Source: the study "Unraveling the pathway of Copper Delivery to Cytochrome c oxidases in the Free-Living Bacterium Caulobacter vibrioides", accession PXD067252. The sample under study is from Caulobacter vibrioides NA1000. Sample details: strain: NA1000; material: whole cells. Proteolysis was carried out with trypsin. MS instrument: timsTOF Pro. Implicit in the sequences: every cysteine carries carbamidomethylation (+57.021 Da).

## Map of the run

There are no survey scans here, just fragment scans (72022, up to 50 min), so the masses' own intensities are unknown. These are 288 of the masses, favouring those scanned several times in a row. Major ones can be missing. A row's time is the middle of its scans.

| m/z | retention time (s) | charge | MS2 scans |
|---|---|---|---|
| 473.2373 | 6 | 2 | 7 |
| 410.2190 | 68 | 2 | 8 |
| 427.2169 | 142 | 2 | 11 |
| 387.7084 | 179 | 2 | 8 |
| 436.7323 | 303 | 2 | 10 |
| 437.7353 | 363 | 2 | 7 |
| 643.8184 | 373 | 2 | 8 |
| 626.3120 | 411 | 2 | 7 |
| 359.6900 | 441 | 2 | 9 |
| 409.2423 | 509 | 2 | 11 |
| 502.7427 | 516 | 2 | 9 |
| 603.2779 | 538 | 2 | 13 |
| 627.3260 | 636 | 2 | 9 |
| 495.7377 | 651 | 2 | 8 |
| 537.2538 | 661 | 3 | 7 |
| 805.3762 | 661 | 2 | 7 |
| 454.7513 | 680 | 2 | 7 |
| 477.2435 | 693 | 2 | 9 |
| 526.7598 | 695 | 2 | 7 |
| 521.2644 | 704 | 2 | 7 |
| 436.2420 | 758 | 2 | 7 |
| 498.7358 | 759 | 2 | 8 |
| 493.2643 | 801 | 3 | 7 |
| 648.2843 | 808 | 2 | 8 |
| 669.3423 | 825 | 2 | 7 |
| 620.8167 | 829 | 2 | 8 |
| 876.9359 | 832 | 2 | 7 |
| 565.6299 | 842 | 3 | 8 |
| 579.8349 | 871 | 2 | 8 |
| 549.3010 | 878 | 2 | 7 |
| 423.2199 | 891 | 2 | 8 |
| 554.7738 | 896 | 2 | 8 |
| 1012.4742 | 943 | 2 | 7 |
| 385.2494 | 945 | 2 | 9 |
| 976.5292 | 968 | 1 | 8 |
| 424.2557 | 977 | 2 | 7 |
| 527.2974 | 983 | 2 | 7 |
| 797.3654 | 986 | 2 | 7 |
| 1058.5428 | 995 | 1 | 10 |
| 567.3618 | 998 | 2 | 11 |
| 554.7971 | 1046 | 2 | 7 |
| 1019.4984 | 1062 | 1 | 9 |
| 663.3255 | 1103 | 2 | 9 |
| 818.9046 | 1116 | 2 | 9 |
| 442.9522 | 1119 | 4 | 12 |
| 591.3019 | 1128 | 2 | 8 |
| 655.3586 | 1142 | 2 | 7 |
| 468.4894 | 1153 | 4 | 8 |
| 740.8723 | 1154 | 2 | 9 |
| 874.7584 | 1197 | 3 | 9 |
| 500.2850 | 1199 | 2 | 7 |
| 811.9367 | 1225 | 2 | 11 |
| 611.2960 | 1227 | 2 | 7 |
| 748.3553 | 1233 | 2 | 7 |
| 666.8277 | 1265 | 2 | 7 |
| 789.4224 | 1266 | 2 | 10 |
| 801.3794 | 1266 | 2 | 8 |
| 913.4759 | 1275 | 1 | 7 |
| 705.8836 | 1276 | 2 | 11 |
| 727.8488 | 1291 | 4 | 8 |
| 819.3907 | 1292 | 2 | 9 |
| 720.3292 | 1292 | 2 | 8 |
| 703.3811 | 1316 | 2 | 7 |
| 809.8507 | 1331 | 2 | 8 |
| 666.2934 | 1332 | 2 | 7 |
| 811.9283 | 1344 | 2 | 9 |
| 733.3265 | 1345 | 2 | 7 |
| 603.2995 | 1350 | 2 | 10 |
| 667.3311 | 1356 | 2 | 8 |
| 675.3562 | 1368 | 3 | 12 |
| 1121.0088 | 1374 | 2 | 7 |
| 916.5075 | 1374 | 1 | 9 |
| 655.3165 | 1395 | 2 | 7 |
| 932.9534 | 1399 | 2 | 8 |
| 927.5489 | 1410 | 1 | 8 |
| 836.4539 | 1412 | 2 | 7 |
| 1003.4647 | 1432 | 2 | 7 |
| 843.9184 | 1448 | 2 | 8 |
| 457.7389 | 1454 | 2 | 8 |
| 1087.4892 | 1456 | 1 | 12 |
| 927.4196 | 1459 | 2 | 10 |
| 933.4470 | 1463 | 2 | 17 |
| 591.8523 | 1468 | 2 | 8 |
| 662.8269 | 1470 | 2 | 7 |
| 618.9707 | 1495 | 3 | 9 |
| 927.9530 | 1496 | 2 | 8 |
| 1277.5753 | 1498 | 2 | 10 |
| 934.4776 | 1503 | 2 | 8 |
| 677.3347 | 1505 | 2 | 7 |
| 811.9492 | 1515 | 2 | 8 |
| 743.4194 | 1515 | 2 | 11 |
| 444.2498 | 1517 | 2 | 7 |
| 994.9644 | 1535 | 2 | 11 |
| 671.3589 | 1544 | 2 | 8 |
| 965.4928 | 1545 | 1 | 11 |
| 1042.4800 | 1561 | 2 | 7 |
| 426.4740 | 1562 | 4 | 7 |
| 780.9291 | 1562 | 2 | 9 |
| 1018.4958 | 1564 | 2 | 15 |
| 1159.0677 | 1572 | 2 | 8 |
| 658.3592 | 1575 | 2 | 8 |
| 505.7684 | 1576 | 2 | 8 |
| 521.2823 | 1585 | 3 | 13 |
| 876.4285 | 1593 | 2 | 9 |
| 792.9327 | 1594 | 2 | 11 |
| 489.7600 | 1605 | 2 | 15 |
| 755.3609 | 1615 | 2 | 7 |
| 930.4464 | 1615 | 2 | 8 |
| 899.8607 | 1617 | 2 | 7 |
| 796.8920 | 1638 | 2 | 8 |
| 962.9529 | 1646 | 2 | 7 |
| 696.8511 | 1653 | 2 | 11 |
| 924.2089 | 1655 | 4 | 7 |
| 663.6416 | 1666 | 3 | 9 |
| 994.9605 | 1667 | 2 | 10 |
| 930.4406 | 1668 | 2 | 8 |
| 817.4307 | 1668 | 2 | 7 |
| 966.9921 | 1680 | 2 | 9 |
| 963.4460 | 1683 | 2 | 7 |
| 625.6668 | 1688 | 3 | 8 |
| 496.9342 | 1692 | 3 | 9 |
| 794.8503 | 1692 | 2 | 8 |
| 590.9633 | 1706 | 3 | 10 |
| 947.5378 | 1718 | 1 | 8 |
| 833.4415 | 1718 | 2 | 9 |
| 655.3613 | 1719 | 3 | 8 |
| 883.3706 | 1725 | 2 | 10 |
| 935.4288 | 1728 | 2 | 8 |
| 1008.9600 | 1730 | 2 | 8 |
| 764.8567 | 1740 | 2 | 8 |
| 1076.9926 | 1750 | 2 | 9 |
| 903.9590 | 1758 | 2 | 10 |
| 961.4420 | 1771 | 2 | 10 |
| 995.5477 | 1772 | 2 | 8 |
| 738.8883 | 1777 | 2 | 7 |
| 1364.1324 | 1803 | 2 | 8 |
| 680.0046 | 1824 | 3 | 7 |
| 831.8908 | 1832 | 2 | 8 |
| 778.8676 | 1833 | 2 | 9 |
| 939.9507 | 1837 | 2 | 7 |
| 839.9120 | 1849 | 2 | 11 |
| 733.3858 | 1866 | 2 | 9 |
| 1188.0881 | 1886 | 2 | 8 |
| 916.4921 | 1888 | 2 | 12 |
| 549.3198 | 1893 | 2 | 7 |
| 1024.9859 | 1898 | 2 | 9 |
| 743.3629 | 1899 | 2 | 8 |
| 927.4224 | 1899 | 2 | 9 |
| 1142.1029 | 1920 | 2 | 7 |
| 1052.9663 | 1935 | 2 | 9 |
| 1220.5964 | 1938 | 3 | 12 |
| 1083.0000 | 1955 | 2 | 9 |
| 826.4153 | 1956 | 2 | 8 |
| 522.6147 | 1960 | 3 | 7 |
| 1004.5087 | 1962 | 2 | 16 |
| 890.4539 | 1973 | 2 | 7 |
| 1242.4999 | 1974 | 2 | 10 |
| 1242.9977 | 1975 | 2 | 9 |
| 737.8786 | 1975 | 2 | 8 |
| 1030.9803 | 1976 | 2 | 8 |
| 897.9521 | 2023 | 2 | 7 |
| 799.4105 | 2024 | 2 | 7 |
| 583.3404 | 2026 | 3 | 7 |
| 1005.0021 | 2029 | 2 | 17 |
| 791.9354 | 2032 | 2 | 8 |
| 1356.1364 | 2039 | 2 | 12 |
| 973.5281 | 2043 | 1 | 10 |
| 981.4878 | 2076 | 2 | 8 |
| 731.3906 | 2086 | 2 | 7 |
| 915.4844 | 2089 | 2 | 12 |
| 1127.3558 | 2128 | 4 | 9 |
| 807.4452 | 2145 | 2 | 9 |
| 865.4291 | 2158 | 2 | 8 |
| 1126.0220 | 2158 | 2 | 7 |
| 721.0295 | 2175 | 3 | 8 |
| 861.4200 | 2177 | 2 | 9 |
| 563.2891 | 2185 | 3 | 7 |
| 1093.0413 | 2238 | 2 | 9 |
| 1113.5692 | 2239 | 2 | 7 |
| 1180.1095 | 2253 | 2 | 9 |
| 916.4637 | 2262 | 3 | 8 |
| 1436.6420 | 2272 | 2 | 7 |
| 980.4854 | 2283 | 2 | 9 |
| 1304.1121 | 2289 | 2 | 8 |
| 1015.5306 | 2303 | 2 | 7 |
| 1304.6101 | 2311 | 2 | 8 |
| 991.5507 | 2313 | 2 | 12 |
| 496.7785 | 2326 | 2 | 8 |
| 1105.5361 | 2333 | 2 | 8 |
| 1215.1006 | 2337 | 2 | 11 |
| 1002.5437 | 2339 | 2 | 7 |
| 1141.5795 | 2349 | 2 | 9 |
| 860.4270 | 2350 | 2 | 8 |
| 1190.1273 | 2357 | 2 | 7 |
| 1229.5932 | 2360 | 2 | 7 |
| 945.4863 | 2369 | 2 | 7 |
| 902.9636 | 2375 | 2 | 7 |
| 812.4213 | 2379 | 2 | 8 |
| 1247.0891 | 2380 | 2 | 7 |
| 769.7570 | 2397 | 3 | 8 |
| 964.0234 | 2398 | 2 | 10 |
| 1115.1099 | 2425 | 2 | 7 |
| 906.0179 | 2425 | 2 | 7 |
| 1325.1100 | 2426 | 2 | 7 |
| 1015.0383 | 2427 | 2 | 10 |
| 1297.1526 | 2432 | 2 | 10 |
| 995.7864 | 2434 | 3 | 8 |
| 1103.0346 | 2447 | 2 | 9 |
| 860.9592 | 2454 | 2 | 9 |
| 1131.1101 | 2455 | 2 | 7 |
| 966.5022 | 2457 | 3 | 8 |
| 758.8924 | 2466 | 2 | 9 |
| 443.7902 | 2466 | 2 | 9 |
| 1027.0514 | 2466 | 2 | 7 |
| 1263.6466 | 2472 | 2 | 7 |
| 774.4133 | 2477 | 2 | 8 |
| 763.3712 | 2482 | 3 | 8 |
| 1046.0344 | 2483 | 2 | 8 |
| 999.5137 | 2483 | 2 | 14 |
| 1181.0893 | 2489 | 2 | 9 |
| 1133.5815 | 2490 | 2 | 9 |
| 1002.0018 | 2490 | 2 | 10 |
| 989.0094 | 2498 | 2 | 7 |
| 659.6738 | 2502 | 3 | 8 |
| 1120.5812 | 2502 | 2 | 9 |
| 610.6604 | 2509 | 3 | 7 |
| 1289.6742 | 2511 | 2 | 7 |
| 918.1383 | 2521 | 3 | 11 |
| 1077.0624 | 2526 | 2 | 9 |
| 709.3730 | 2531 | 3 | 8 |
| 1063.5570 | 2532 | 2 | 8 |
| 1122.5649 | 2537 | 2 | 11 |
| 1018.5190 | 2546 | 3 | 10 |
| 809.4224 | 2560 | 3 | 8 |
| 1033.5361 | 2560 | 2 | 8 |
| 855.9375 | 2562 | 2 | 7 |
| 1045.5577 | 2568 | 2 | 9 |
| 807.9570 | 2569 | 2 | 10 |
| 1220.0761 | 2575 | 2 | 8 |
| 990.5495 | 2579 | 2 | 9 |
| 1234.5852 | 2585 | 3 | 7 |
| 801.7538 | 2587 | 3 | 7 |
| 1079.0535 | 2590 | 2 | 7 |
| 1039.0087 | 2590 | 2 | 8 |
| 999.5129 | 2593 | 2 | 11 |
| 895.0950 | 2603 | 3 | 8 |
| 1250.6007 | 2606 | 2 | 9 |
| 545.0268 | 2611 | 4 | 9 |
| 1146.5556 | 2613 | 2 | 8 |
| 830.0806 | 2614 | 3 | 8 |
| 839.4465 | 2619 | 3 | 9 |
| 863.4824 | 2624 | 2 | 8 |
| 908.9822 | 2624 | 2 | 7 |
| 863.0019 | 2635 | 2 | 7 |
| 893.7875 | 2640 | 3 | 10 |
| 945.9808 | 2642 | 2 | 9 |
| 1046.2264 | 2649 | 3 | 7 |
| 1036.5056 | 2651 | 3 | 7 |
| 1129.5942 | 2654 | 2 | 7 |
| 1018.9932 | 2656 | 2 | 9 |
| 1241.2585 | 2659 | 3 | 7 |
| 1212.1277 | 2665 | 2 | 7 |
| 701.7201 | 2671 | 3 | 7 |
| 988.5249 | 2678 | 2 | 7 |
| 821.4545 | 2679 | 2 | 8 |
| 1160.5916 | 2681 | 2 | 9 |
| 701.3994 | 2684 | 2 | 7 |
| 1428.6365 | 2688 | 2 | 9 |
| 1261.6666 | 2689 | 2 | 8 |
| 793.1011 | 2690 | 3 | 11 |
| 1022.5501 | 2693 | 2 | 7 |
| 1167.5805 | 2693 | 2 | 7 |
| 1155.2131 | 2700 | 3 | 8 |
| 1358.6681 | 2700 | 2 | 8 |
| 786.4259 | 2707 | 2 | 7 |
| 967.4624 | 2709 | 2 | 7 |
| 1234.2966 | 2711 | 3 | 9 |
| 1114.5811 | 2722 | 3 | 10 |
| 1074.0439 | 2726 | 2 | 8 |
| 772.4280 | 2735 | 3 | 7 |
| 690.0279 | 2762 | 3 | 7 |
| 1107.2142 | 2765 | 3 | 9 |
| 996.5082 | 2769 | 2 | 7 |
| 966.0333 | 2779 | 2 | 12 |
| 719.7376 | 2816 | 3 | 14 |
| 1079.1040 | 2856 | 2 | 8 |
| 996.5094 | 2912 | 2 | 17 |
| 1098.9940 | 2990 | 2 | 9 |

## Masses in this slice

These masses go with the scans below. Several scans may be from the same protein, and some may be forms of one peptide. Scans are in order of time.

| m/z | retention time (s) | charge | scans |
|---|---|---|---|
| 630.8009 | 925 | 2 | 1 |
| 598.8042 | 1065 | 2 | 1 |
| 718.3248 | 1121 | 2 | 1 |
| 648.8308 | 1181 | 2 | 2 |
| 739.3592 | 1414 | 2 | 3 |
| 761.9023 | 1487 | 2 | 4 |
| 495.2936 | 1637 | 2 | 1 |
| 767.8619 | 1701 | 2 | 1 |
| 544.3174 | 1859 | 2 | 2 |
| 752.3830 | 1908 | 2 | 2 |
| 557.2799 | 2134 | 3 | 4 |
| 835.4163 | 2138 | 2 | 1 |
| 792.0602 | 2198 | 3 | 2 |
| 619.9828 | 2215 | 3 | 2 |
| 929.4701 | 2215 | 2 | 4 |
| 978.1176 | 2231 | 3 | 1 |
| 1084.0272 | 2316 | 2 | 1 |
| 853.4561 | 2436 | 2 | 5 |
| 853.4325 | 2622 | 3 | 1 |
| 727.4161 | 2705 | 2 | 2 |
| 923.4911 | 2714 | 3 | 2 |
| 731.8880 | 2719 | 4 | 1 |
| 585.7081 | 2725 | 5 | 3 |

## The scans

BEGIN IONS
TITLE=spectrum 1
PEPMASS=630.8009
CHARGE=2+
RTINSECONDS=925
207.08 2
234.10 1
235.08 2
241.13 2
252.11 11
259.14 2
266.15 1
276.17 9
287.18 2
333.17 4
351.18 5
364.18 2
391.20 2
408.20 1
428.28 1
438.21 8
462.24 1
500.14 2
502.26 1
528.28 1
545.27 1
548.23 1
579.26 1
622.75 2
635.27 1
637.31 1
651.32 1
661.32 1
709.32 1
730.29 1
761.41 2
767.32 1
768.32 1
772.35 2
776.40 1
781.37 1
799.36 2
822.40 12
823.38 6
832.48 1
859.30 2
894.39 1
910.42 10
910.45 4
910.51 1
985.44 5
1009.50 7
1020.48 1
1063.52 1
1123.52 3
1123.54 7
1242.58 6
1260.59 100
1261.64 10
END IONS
Proposed sequence: HNVSPTYADTR
Assignment confidence: very strong
Protein: Peptidase, M14 family (CCNA_00313, A0A0H3C5L8)
Interpreted peaks:
234.10,b2-H2O
235.08,b2-NH3
252.11,b2
259.14,y2-NH3
276.17,y2
333.17,b3-H2O
351.18,b3
391.20,y3
438.21,b4
462.24,y4
709.32,y6-NH3
781.37,b7-H2O
799.36,b7
823.38,y7
910.42,y8
985.44,b9
1009.50,y9
1123.54,y10
1260.59,parent

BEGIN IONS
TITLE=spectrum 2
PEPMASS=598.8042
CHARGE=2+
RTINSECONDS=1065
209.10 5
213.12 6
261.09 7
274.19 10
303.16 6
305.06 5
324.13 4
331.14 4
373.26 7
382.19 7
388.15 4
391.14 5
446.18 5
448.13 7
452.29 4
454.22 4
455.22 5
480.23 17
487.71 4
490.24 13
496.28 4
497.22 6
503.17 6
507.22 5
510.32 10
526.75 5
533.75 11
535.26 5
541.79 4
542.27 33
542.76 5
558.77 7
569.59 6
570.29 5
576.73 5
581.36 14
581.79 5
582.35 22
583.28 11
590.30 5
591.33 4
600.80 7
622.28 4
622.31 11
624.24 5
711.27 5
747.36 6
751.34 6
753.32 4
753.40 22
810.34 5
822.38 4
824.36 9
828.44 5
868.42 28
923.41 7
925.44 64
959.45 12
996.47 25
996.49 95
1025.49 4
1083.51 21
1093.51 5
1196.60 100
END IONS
Proposed sequence: LSAGDGDAHVVR
Assignment confidence: very strong
Protein: Ribonuclease D (CCNA_03717, A0A0H3CFR3)
Interpreted peaks:
209.10,int(AH)
274.19,y2
324.13,int(DAH)
373.26,y3
454.22,y9-H2O++
490.24,y10-NH3++
510.32,y4
533.75,y11-NH3++
542.27,y11++
581.36,y5
590.30,parent-NH3++
753.40,y7
824.36,b9
868.42,y8
923.41,b10
925.44,y9
996.49,y10
1083.51,y11
1196.60,parent

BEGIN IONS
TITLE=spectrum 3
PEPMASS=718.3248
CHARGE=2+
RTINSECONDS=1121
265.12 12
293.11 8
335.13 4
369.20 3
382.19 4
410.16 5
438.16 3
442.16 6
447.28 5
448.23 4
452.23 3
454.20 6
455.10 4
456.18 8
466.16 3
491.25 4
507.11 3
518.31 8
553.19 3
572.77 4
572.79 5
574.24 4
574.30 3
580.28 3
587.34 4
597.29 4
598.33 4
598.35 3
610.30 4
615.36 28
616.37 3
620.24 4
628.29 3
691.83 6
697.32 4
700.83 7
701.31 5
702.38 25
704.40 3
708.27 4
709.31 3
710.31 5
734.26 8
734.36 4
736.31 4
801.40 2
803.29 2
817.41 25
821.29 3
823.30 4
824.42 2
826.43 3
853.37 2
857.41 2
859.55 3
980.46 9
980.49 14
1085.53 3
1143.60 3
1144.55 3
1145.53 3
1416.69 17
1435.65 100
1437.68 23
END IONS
Proposed sequence: YEYYDSPASGRK
Assignment confidence: very strong
Protein: Peptidase, M14 family (CCNA_00313, A0A0H3C5L8)
Interpreted peaks:
265.12,a2
293.11,b2
438.16,b3-H2O
447.28,y4
456.18,b3
518.31,y5
598.33,y6-NH3
615.36,y6
628.29,y11-NH3++
702.38,y7
709.31,parent-H2O++
734.26,b5
803.29,b6-H2O
817.41,y8
821.29,b6
980.49,y9
1435.65,parent

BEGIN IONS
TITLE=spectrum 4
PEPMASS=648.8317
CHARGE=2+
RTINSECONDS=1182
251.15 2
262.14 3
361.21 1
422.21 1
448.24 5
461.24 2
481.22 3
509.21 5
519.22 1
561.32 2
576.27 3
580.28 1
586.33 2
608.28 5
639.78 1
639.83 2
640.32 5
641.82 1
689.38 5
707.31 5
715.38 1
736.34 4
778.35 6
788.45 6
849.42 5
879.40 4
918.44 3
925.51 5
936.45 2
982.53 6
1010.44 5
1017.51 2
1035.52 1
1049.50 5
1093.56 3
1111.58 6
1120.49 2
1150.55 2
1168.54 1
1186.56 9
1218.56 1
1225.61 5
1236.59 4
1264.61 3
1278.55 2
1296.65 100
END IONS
Proposed sequence: ANEGHVQISVDK
Assignment confidence: very strong
Protein: Peptidase, M14 family (CCNA_00313, A0A0H3C5L8)
Interpreted peaks:
262.14,y2
361.21,y3
422.21,int(GHVQ)
448.24,y4
481.22,a5
509.21,b5
561.32,y5
580.28,a6
608.28,b6
639.83,parent-H2O++
640.32,parent-NH3++
689.38,y6
736.34,b7
788.45,y7
849.42,b8
918.44,b9-H2O
925.51,y8
936.45,b9
982.53,y9
1017.51,b10-H2O
1035.52,b10
1093.56,y10-H2O
1111.58,y10
1150.55,b11
1225.61,y11
1296.65,parent

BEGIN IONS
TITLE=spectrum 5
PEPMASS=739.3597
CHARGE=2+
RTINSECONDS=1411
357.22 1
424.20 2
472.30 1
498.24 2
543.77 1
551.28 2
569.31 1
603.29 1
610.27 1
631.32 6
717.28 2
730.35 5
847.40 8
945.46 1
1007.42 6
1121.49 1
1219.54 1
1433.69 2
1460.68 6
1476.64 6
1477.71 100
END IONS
Proposed sequence: LSRPDYDCPNLK
Assignment confidence: strong
Protein: Ribonuclease D (CCNA_03717, A0A0H3CFR3)
Interpreted peaks:
357.22,b3
424.20,b7++
569.31,b5
631.32,y5
730.35,parent-H2O++
847.40,b7
1007.42,b8
1121.49,y9
1477.71,parent

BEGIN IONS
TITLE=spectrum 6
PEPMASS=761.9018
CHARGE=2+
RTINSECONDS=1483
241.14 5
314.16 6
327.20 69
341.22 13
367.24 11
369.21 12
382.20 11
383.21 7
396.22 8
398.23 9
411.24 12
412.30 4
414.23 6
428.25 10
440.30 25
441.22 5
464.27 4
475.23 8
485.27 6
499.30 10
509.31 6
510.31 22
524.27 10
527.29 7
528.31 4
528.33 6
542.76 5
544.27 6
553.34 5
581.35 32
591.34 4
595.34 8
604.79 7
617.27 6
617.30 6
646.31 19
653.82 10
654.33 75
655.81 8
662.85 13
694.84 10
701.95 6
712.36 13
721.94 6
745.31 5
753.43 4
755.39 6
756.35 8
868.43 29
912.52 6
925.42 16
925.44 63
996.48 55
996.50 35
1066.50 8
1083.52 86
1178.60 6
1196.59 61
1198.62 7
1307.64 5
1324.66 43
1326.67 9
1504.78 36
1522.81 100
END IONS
Relative to scan 2, the neutral mass is about 326.20 Da heavier. The peaks in common include that scan's y4, y5, y8, y9, y10 and y11.
Proposed sequence: VVQLSAGDGDAHVVR
Assignment confidence: very strong
Protein: Ribonuclease D (CCNA_03717, A0A0H3CFR3)
Interpreted peaks:
327.20,b3
341.22,int(VQL)
428.25,int(VQLS)
440.30,b4
509.31,b5-H2O
510.31,y4
581.35,y5
653.82,y13-H2O++
654.33,y13-NH3++
712.36,y14++
868.43,y8
925.42,b10-NH3
925.44,y9
996.48,y10
1066.50,y11-NH3
1083.52,y11
1178.60,y12-H2O
1196.59,y12
1307.64,y13-NH3
1324.66,y13

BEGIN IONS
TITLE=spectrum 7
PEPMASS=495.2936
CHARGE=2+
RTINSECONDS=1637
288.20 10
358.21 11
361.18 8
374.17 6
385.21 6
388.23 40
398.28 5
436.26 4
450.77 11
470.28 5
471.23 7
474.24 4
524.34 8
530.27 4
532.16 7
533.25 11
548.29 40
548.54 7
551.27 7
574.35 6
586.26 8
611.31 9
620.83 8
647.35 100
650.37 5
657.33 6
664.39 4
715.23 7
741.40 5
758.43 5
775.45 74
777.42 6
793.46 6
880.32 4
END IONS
Proposed sequence: TLKVEMIR
Assignment confidence: very strong
Protein: Peptidase, M14 family (CCNA_00313, A0A0H3C5L8)
Interpreted peaks:
288.20,y2
388.23,y6++
436.26,y7-NH3++
530.27,y4-H2O
548.29,y4
647.35,y5
758.43,y6-NH3
775.45,y6

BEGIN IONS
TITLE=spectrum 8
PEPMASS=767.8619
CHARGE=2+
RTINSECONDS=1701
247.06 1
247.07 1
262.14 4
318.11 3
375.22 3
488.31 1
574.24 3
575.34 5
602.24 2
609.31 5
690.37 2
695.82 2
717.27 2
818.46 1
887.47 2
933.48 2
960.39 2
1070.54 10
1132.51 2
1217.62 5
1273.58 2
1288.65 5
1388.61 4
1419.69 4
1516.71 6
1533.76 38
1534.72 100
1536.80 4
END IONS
Proposed sequence: DMAFHDKDSLLDK
Assignment confidence: very strong
Protein: Peptidase, M14 family (CCNA_00313, A0A0H3C5L8)
Interpreted peaks:
247.07,b2
262.14,y2
318.11,b3
375.22,y3
488.31,y4
574.24,a5
575.34,y5
602.24,b5
609.31,y10++
690.37,y6
717.27,b6
818.46,y7
933.48,y8
960.39,b8
1070.54,y9
1217.62,y10
1273.58,b11
1288.65,y11
1388.61,b12
1419.69,y12
1534.72,parent

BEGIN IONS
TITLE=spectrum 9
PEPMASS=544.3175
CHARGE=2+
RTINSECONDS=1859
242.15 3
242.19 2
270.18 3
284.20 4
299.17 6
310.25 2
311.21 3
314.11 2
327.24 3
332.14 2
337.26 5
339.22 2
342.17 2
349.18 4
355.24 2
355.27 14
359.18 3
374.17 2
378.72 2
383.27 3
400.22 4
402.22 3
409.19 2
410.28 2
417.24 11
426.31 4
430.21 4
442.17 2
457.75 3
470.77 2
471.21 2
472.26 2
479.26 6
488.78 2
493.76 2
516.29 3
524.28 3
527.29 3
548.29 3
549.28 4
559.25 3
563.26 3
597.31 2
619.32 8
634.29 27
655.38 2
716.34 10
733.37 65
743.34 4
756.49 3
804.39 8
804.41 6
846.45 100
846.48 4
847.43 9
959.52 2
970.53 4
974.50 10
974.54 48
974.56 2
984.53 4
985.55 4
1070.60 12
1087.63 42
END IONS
Proposed sequence: LKLNAMLER
Assignment confidence: very strong
Protein: Ribonuclease D (CCNA_03717, A0A0H3CFR3)
Interpreted peaks:
242.19,b2
337.26,b3-H2O
355.27,b3
374.17,int(MLE)
400.22,y3-NH3
417.24,y3
430.21,int(LNAM)
479.26,y8-NH3++
548.29,y4
619.32,y5
716.34,y6-NH3
733.37,y6
846.45,y7
974.54,y8
1087.63,parent

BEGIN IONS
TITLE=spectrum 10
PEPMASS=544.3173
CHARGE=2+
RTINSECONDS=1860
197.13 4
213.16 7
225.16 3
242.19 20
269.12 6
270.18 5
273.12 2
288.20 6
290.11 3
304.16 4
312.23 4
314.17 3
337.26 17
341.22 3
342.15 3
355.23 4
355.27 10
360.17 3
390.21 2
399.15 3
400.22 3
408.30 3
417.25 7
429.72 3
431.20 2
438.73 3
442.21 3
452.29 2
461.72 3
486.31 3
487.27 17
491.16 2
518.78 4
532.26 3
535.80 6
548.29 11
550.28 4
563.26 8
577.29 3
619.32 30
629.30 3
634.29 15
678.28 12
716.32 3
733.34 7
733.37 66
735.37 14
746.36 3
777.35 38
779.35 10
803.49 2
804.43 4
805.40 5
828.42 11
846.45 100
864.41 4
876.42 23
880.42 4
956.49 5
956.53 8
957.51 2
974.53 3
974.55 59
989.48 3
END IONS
Same precursor as scan 9 and at about the same time. The peaks in common include that scan's b2, b3, y4, y5, y6, y7 and y8.
Proposed sequence: LKLNAMLER
Assignment confidence: very strong
Protein: Ribonuclease D (CCNA_03717, A0A0H3CFR3)
Interpreted peaks:
225.16,b2-NH3
242.19,b2
304.16,y2
337.26,b3-H2O
355.27,b3
400.22,y3-NH3
452.29,b4-NH3
548.29,y4
619.32,y5
733.37,y6
846.45,y7
956.53,y8-H2O
957.51,y8-NH3
974.55,y8
Likely co-fragmented peptide: VIVVDCDLR/2 at m/z 544.79, with b2 213.16, y2 288.20, b3 312.23, y4 563.26, y6 777.35, y7 876.42

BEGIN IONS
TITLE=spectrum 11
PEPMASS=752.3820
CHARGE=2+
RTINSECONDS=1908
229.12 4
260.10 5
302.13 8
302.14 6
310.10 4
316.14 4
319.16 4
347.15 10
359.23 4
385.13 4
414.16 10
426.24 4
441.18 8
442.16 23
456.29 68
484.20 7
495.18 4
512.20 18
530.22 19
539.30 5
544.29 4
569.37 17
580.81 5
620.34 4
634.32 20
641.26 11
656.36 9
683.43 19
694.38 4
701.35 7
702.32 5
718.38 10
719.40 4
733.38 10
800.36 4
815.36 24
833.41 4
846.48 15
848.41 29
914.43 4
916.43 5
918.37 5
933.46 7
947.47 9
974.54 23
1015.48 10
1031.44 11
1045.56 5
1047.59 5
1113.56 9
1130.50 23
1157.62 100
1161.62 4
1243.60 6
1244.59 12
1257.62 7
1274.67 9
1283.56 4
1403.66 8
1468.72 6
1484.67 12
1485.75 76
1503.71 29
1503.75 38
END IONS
Proposed sequence: QTDGGAQYNLPIAR
Assignment confidence: very strong
Protein: MerR-family transcriptional regulator (CCNA_02822, A0A0H3CAT0)
Interpreted peaks:
359.23,y3
385.13,b4-NH3
441.18,b5-H2O
442.16,b5-NH3
456.29,y4
530.22,b6
569.37,y5
641.26,b7-NH3
683.43,y6
846.48,y7
918.37,b9-NH3
974.54,y8
1031.44,b10-NH3
1045.56,y9
1257.62,y12-NH3
1274.67,y12
1503.75,parent
Likely co-fragmented peptide: TSGTPLVDVSSGVER/2 at m/z 752.38, with b4 347.15, y6 634.32, b7 656.36, y7 733.38, y8 848.41, y9 947.47, y11 1157.62

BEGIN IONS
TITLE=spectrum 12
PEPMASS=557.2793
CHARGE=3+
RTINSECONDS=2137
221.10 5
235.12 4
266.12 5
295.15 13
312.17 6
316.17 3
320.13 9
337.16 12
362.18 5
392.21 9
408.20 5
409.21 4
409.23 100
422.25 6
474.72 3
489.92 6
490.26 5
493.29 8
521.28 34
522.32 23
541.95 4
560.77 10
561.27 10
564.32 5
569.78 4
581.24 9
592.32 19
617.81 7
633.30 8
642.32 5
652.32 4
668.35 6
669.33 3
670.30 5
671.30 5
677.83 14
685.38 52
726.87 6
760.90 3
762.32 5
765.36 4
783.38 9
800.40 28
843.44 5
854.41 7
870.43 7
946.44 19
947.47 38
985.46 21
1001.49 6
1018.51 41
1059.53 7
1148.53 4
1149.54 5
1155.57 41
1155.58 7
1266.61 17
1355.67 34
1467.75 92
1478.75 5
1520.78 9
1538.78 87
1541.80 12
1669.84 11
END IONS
Proposed sequence: MALAQHAFDYLPHR
Assignment confidence: very strong
Protein: Ribonuclease D (CCNA_03717, A0A0H3CFR3)
Interpreted peaks:
235.12,int(PH)
266.12,int(QH)
295.15,y2-NH3
312.17,y2
316.17,b3
337.16,int(AQH)
362.18,b7++
392.21,y3-NH3
408.20,int(AQHA)
409.23,y3
522.32,y4
569.78,y9-NH3++
642.32,y10++
652.32,b6
668.35,y5-NH3
669.33,y11-NH3++
677.83,y11++
685.38,y5
760.90,y13-H2O++
783.38,y6-NH3
800.40,y6
870.43,b8
947.47,y7
985.46,b9
1001.49,y8-NH3
1018.51,y8
1148.53,b10
1149.54,b10 M+1
1155.57,y9
1266.61,y10-NH3
1467.75,y12
1520.78,y13-H2O
1538.78,y13
1669.84,parent

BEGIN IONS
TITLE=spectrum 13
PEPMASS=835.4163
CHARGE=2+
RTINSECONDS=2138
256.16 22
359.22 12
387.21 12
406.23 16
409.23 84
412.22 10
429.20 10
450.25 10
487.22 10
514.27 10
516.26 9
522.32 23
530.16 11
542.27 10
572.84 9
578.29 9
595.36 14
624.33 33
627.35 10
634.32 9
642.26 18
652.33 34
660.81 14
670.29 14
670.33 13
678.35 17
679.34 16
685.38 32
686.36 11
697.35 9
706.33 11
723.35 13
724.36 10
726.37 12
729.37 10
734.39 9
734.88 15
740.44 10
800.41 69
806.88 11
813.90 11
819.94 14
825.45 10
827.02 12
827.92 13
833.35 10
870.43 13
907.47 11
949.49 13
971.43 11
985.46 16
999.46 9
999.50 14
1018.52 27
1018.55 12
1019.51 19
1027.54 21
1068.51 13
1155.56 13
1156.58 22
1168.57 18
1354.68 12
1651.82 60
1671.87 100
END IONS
Same neutral mass as scan 12, at another charge and at about the same time. The peaks in common include scan 12's b8, b9, y3, y4, y5, y6, y8 and y9.
Proposed sequence: MALAQHAFDYLPHR
Assignment confidence: very strong
Protein: Ribonuclease D (CCNA_03717, A0A0H3CFR3)
Interpreted peaks:
256.16,int(ALA)
387.21,b4
409.23,y3
450.25,int(LAQH)
522.32,y4
578.29,y9++
624.33,a6
634.32,b6-H2O
652.33,b6
685.38,y5
706.33,b7-NH3
723.35,b7
734.39,y12++
734.88,y12++ M+1
800.41,y6
870.43,b8
985.46,b9
1018.52,y8
1155.56,y9
1354.68,y11

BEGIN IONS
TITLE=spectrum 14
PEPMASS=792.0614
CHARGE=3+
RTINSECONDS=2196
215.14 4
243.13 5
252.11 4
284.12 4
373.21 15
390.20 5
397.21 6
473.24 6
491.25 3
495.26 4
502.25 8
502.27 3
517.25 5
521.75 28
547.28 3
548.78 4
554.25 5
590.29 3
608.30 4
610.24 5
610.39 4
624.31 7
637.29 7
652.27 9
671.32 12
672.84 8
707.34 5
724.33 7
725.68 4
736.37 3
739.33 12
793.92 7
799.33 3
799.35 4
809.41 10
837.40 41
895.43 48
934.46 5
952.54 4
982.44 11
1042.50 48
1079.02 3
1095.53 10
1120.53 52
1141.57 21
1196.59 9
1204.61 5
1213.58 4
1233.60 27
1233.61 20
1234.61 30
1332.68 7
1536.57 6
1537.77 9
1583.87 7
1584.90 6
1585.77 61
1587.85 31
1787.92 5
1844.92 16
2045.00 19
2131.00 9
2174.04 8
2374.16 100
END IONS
Proposed sequence: SLEAEGHIPGELVFGVDEHNPK
Assignment confidence: very strong
Protein: Peptidase, M14 family (CCNA_00313, A0A0H3C5L8)
Interpreted peaks:
215.14,int(LE-CO)
243.13,int(LE)
252.11,int(HN)
397.21,int(IPGE)
495.26,y4
521.75,y9++
608.30,b12-H2O++
624.31,y5
724.33,b7
739.33,y6
809.41,b16-H2O++
837.40,b8
895.43,y8
934.46,b9
1042.50,y9
1079.02,y20-NH3++
1120.53,b11
1141.57,y10
1233.61,b12
1234.61,b12 M+1
1332.68,b13
1537.77,y14
1787.92,y16
1844.92,y17
2045.00,y19
2131.00,b20
2174.04,y20
2374.16,parent

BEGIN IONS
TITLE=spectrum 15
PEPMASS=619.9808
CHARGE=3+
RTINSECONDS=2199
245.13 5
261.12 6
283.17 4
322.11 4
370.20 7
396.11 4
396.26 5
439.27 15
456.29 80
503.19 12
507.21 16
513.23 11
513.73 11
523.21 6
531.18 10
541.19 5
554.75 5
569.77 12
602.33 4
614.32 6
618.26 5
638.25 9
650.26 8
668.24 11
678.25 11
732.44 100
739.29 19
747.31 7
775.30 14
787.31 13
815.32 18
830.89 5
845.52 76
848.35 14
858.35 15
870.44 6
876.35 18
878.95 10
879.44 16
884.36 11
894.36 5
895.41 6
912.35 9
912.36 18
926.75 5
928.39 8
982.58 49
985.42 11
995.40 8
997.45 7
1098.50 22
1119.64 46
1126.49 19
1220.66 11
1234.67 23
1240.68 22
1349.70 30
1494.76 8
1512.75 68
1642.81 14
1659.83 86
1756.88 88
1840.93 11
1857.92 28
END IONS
Proposed sequence: TPFYDDHHLLYPIAR
Assignment confidence: very strong
Protein: Peptidase, M14 family (CCNA_00313, A0A0H3C5L8)
Interpreted peaks:
245.13,int(PF)
261.12,int(YP)
439.27,y4-NH3
456.29,y4
507.21,b8++
531.18,int(YDDH)
541.19,int(FYDD)
554.75,b9-H2O++
602.33,y5-NH3
638.25,int(PFYDD)
732.44,y6
739.29,b6
775.30,int(PFYDDH)
845.52,y7
848.35,a7
858.35,b7-H2O
870.44,y14-NH3++
876.35,b7
878.95,y14++
982.58,y8
995.40,b8-H2O
1098.50,a9
1119.64,y9
1126.49,b9
1234.67,y10
1349.70,y11
1494.76,y12-H2O
1512.75,y12
1642.81,y13-NH3
1659.83,y13
1756.88,y14
1857.92,parent

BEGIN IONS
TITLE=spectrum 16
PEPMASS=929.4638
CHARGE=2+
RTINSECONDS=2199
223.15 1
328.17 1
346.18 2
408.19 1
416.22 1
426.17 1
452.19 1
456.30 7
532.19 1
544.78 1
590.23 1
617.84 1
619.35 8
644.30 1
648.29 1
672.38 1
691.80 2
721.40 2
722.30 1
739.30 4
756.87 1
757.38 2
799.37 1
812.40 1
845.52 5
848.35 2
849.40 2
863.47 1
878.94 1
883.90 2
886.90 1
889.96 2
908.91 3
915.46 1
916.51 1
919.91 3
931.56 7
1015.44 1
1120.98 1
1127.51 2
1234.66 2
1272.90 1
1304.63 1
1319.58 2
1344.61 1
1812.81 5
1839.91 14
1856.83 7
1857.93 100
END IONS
The same neutral mass as scan 15, in a different charge state and at about the same time. The peaks in common include that scan's b6, y4, y7, y10 and y14++.
Proposed sequence: TPFYDDHHLLYPIAR
Assignment confidence: strong
Protein: Peptidase, M14 family (CCNA_00313, A0A0H3C5L8)
Interpreted peaks:
328.17,b3-H2O
346.18,b3
456.30,y4
617.84,y10++
619.35,y5
739.30,b6
756.87,y12++
845.52,y7
878.94,y14++
1234.66,y10
1857.93,parent

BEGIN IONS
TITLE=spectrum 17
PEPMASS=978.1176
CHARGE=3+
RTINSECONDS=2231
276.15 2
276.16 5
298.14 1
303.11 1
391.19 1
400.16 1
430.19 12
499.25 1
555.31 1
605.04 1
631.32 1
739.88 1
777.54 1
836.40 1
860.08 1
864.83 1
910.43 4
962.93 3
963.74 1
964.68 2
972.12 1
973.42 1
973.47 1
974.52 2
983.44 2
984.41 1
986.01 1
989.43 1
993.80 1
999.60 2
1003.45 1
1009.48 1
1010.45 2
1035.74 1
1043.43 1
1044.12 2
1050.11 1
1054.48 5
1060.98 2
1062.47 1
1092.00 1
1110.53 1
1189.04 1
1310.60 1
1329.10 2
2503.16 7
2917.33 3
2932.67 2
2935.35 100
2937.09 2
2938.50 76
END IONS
Compared with scan 1, the neutral mass is about 1671.74 Da heavier. Shared peaks include that scan's y2, y3, y8 and y9.
Proposed sequence: DKADPWVTPFEADAEHNVSPTYADTR
Assignment confidence: strong
Protein: Peptidase, M14 family (CCNA_00313, A0A0H3C5L8)
Interpreted peaks:
276.16,y2
298.14,b3-NH3
391.19,y3
430.19,b4
910.43,y8
972.12,parent-H2O+++
1003.45,b18-NH3++
1009.48,y9
1010.45,y18++
1060.98,y19++
1110.53,y20++
1329.10,b24++
2503.16,y22

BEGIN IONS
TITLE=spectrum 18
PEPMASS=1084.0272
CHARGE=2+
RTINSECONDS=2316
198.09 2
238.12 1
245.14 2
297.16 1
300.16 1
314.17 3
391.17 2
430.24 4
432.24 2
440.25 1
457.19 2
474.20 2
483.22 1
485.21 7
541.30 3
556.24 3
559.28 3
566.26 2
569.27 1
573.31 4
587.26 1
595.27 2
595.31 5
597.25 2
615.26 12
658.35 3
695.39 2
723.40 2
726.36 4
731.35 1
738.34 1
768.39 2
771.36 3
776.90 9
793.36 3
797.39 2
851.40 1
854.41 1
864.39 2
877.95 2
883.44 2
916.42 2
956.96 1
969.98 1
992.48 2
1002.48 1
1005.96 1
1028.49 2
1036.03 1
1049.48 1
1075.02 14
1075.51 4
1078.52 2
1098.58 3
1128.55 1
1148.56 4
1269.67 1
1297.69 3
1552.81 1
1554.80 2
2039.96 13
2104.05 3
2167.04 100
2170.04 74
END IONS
Proposed sequence: LAEN[+0.9840]GEPGTTIAGNFVYVDAK
Assignment confidence: moderate
Protein: Uncharacterized protein (CCNA_01505, A0A0H3C6S9), if the peptide is right
Interpreted peaks:
314.17,b3
432.24,y4
595.31,y5
597.25,b6-H2O
615.26,b6
768.39,y15-NH3++
776.90,y15++
1075.02,parent-H2O++
1075.51,parent-NH3++
1297.69,y12
1552.81,y15
2167.04,parent

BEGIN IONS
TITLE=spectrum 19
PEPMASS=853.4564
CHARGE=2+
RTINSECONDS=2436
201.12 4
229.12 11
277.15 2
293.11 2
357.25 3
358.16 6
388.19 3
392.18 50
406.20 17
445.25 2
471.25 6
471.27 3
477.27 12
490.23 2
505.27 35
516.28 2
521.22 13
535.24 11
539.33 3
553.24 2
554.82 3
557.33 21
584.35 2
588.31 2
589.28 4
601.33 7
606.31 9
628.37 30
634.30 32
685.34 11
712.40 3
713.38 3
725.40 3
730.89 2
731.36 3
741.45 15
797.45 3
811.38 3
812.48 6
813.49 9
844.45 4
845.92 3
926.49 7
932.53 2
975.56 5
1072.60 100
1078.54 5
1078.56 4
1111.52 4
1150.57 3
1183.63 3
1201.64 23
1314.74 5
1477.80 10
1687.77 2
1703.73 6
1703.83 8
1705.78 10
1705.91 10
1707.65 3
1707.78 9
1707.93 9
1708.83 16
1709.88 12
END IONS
Proposed sequence: VEYIEPYAIAPLAEK
Assignment confidence: very strong
Protein: Peptidase, M14 family (CCNA_00313, A0A0H3C5L8)
Interpreted peaks:
201.12,a2
229.12,b2
388.19,int(EYI-H2O)
392.18,b3
406.20,int(EYI)
477.27,a4
505.27,b4
516.28,int(PYAIA)
535.24,int(EYIE)
557.33,y5
601.33,y11++
606.31,a5
628.37,y6
634.30,b5
730.89,y13-NH3++
731.36,b6
741.45,y7
812.48,y8
844.45,parent-H2O++
975.56,y9
1072.60,y10
1078.54,b9
1183.63,y11-H2O
1201.64,y11
1314.74,y12
1477.80,y13
1705.91,parent

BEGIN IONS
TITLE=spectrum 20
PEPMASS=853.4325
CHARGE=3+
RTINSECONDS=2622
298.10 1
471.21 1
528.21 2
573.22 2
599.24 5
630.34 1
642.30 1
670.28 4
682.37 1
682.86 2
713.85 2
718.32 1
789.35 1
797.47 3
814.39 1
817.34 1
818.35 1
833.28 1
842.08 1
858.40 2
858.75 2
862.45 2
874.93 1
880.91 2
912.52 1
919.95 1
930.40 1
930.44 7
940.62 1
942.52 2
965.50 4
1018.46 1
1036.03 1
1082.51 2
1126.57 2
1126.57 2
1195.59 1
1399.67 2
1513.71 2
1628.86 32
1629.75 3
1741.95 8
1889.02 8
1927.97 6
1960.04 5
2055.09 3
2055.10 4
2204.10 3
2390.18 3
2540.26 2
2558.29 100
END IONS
Proposed sequence: APWDEAFLPPAPHWQGASQALIR
Assignment confidence: strong
Protein: Peptidase, M14 family (CCNA_00313, A0A0H3C5L8)
Interpreted peaks:
528.21,int(PWDE)
599.24,b5
670.28,b6
682.37,y12++
789.35,a7
797.47,y8-H2O
817.34,b7
930.44,b8
1036.03,y19-H2O++
1195.59,b11
1628.86,y15
1741.95,y16
1889.02,y17
1960.04,y18
2204.10,y20
2390.18,y21
2558.29,parent

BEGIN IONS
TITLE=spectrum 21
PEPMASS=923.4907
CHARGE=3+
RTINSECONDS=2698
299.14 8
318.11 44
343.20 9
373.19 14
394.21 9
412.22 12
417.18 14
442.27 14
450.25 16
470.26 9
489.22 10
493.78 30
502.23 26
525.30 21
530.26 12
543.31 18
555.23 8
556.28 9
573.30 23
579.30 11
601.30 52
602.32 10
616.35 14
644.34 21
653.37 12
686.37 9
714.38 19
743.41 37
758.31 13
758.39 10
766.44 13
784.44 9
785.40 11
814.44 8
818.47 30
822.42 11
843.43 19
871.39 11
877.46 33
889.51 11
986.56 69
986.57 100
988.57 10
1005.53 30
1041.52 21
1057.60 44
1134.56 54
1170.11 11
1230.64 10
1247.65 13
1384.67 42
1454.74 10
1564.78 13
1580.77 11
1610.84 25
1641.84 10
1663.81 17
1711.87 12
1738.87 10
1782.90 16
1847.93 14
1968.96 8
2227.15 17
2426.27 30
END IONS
Proposed sequence: GTALSLQLGFSHDVDVAAPAGVTFAVPK
Assignment confidence: strong
Protein: Large ribosomal subunit protein uL6 (rplF, B8H4E9)
Interpreted peaks:
343.20,b4
412.22,b5-H2O
442.27,int(LSLQ)
493.78,y10++
525.30,b6-H2O
543.31,b6
573.30,int(PAGVTF)
653.37,b7-H2O
766.44,b8-H2O
818.47,y8
889.51,y9
986.57,y10
988.57,b10
1057.60,y11
1170.11,y23++
1711.87,b17
1782.90,b18
2426.27,b25
Likely co-fragmented peptide: ALMGEVIEQALNETTTK/2 at m/z 924.47, with b4 373.19, y4 450.25, b5 502.23, y5 579.30, b6 601.30, b8 843.43, y8 877.46, y9 1005.53, y10 1134.56, y11 1247.65, y15 1663.81

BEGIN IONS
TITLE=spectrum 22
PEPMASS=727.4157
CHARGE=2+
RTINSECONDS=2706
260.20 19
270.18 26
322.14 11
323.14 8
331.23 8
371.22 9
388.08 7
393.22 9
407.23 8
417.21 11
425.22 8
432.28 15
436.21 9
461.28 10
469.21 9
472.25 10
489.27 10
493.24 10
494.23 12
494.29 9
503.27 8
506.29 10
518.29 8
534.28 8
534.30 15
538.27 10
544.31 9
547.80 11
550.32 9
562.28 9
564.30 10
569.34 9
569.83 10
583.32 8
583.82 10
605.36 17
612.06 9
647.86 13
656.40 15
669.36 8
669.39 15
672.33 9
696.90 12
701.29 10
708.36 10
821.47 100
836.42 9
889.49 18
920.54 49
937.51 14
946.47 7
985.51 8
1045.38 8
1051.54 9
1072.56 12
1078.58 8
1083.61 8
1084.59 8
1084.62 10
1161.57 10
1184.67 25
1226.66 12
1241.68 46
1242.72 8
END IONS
Proposed sequence: VLGTYVFIETALK
Assignment confidence: very strong
Protein: Peptidase, M14 family (CCNA_00313, A0A0H3C5L8)
Interpreted peaks:
260.20,y2
270.18,b3
322.14,int(GTY)
331.23,y3
371.22,b4
432.28,y4
489.27,int(VFIE)
534.30,b5
583.82,y10-H2O++
656.40,y6-H2O
669.36,y12-NH3++
821.47,y7
920.54,y8
1083.61,y9
1084.62,y9 M+1
1184.67,y10
1241.68,y11

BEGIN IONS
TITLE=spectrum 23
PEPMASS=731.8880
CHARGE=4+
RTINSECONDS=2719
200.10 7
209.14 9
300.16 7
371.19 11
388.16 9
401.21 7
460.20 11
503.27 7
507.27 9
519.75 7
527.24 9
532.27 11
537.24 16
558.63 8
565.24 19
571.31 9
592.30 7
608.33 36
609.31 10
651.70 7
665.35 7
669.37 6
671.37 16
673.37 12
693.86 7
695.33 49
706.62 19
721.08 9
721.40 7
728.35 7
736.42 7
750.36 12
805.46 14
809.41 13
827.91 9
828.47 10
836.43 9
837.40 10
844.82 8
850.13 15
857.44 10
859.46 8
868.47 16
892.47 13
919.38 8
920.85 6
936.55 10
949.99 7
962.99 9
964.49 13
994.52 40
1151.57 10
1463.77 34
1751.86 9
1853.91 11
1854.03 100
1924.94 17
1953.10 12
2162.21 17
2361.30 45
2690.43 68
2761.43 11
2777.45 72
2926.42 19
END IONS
Proposed sequence: FSSGWGAAAHVPTILIENHSLKPHAQR
Assignment confidence: strong
Protein: Peptidase, M14 family (CCNA_00313, A0A0H3C5L8)
Interpreted peaks:
200.10,int(GAA)
388.16,int(SGWG)
527.24,b11-H2O++
537.24,a5
565.24,b5
608.33,y5
651.70,y17+++
721.08,y19+++
736.42,y6
828.47,y14++
868.47,y24+++
936.55,y8
1854.03,y16
1953.10,y17
2690.43,y25
2777.45,y26
Likely co-fragmented peptide: VCHSLHAYFIRPGDVTAPVLYEVER/4 at m/z 732.87, with y4 532.27, y5 695.33, b16 1853.91, b17 1924.94

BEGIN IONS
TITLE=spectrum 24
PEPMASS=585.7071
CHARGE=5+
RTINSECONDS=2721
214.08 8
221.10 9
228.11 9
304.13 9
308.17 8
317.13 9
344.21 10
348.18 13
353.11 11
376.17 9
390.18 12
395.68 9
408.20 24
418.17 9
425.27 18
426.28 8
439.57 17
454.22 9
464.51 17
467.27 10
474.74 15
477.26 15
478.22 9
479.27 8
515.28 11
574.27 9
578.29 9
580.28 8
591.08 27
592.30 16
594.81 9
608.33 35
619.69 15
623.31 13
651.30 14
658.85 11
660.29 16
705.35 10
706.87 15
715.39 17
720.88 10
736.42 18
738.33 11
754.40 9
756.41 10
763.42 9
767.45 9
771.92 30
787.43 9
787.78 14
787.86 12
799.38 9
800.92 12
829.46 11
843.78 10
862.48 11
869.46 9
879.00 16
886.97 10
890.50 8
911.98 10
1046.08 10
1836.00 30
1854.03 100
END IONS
The same neutral mass as scan 23, in a different charge state and at about the same time. The peaks in common include scan 23's y5, y6 and y16.
Proposed sequence: FSSGWGAAAHVPTILIENHSLKPHAQR
Assignment confidence: strong
Protein: Peptidase, M14 family (CCNA_00313, A0A0H3C5L8)
Interpreted peaks:
304.13,b3-H2O
439.57,y11+++
477.26,y12+++
608.33,y5
658.85,y11++
706.87,y12-NH3++
715.39,y12++
736.42,y6
763.42,y13-NH3++
771.92,y13++
787.43,y22+++
869.46,b17++
879.00,y15++
1854.03,y16

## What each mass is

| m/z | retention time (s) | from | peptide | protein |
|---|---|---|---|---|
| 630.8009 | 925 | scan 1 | HNVSPTYADTR | Peptidase, M14 family (A0A0H3C5L8) |
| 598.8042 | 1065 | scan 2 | LSAGDGDAHVVR | Ribonuclease D (A0A0H3CFR3) |
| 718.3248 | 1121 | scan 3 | YEYYDSPASGRK | Peptidase, M14 family (A0A0H3C5L8) |
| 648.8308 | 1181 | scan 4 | ANEGHVQISVDK | Peptidase, M14 family (A0A0H3C5L8) |
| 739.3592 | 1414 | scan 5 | LSRPDYDCPNLK | Ribonuclease D (A0A0H3CFR3) |
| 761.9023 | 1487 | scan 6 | VVQLSAGDGDAHVVR | Ribonuclease D (A0A0H3CFR3) |
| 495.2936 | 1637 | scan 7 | TLKVEMIR | Peptidase, M14 family (A0A0H3C5L8) |
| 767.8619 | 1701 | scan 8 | DMAFHDKDSLLDK | Peptidase, M14 family (A0A0H3C5L8) |
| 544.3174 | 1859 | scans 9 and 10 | LKLNAMLER | Ribonuclease D (A0A0H3CFR3) |
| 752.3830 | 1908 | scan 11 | QTDGGAQYNLPIAR | MerR-family transcriptional regulator (A0A0H3CAT0) |
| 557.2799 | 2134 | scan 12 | MALAQHAFDYLPHR | Ribonuclease D (A0A0H3CFR3) |
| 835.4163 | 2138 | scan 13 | MALAQHAFDYLPHR | Ribonuclease D (A0A0H3CFR3) |
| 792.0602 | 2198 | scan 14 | SLEAEGHIPGELVFGVDEHNPK | Peptidase, M14 family (A0A0H3C5L8) |
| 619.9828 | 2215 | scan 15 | TPFYDDHHLLYPIAR | Peptidase, M14 family (A0A0H3C5L8) |
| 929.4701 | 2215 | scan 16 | TPFYDDHHLLYPIAR | Peptidase, M14 family (A0A0H3C5L8) |
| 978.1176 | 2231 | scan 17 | DKADPWVTPFEADAEHNVSPTYADTR | Peptidase, M14 family (A0A0H3C5L8) |
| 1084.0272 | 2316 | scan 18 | LAEN[+0.9840]GEPGTTIAGNFVYVDAK (uncertain) | Uncharacterized protein (A0A0H3C6S9), if the peptide is right |
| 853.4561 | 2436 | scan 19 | VEYIEPYAIAPLAEK | Peptidase, M14 family (A0A0H3C5L8) |
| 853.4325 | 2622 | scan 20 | APWDEAFLPPAPHWQGASQALIR | Peptidase, M14 family (A0A0H3C5L8) |
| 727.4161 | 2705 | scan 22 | VLGTYVFIETALK | Peptidase, M14 family (A0A0H3C5L8) |
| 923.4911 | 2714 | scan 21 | GTALSLQLGFSHDVDVAAPAGVTFAVPK | rplF |
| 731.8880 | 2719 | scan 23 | FSSGWGAAAHVPTILIENHSLKPHAQR | Peptidase, M14 family (A0A0H3C5L8) |
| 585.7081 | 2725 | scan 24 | FSSGWGAAAHVPTILIENHSLKPHAQR | Peptidase, M14 family (A0A0H3C5L8) |

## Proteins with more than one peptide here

- Scans 1, 3, 4, 7, 8, 14, 15, 16, 17, 19, 20, 22, 23 and 24: 12 peptides of Peptidase, M14 family (CCNA_00313, A0A0H3C5L8). These scans cover residues 27-75, 144-156, 272-293, 305-344, 389-400, 460-467, 477-488, 540-554 and 591-605 of its 609 residues.
- Scans 2, 5, 6, 9, 10, 12 and 13: 5 peptides of Ribonuclease D (CCNA_03717, A0A0H3CFR3). These scans cover residues 39-65, 163-171 and 175-188 of its 205 residues.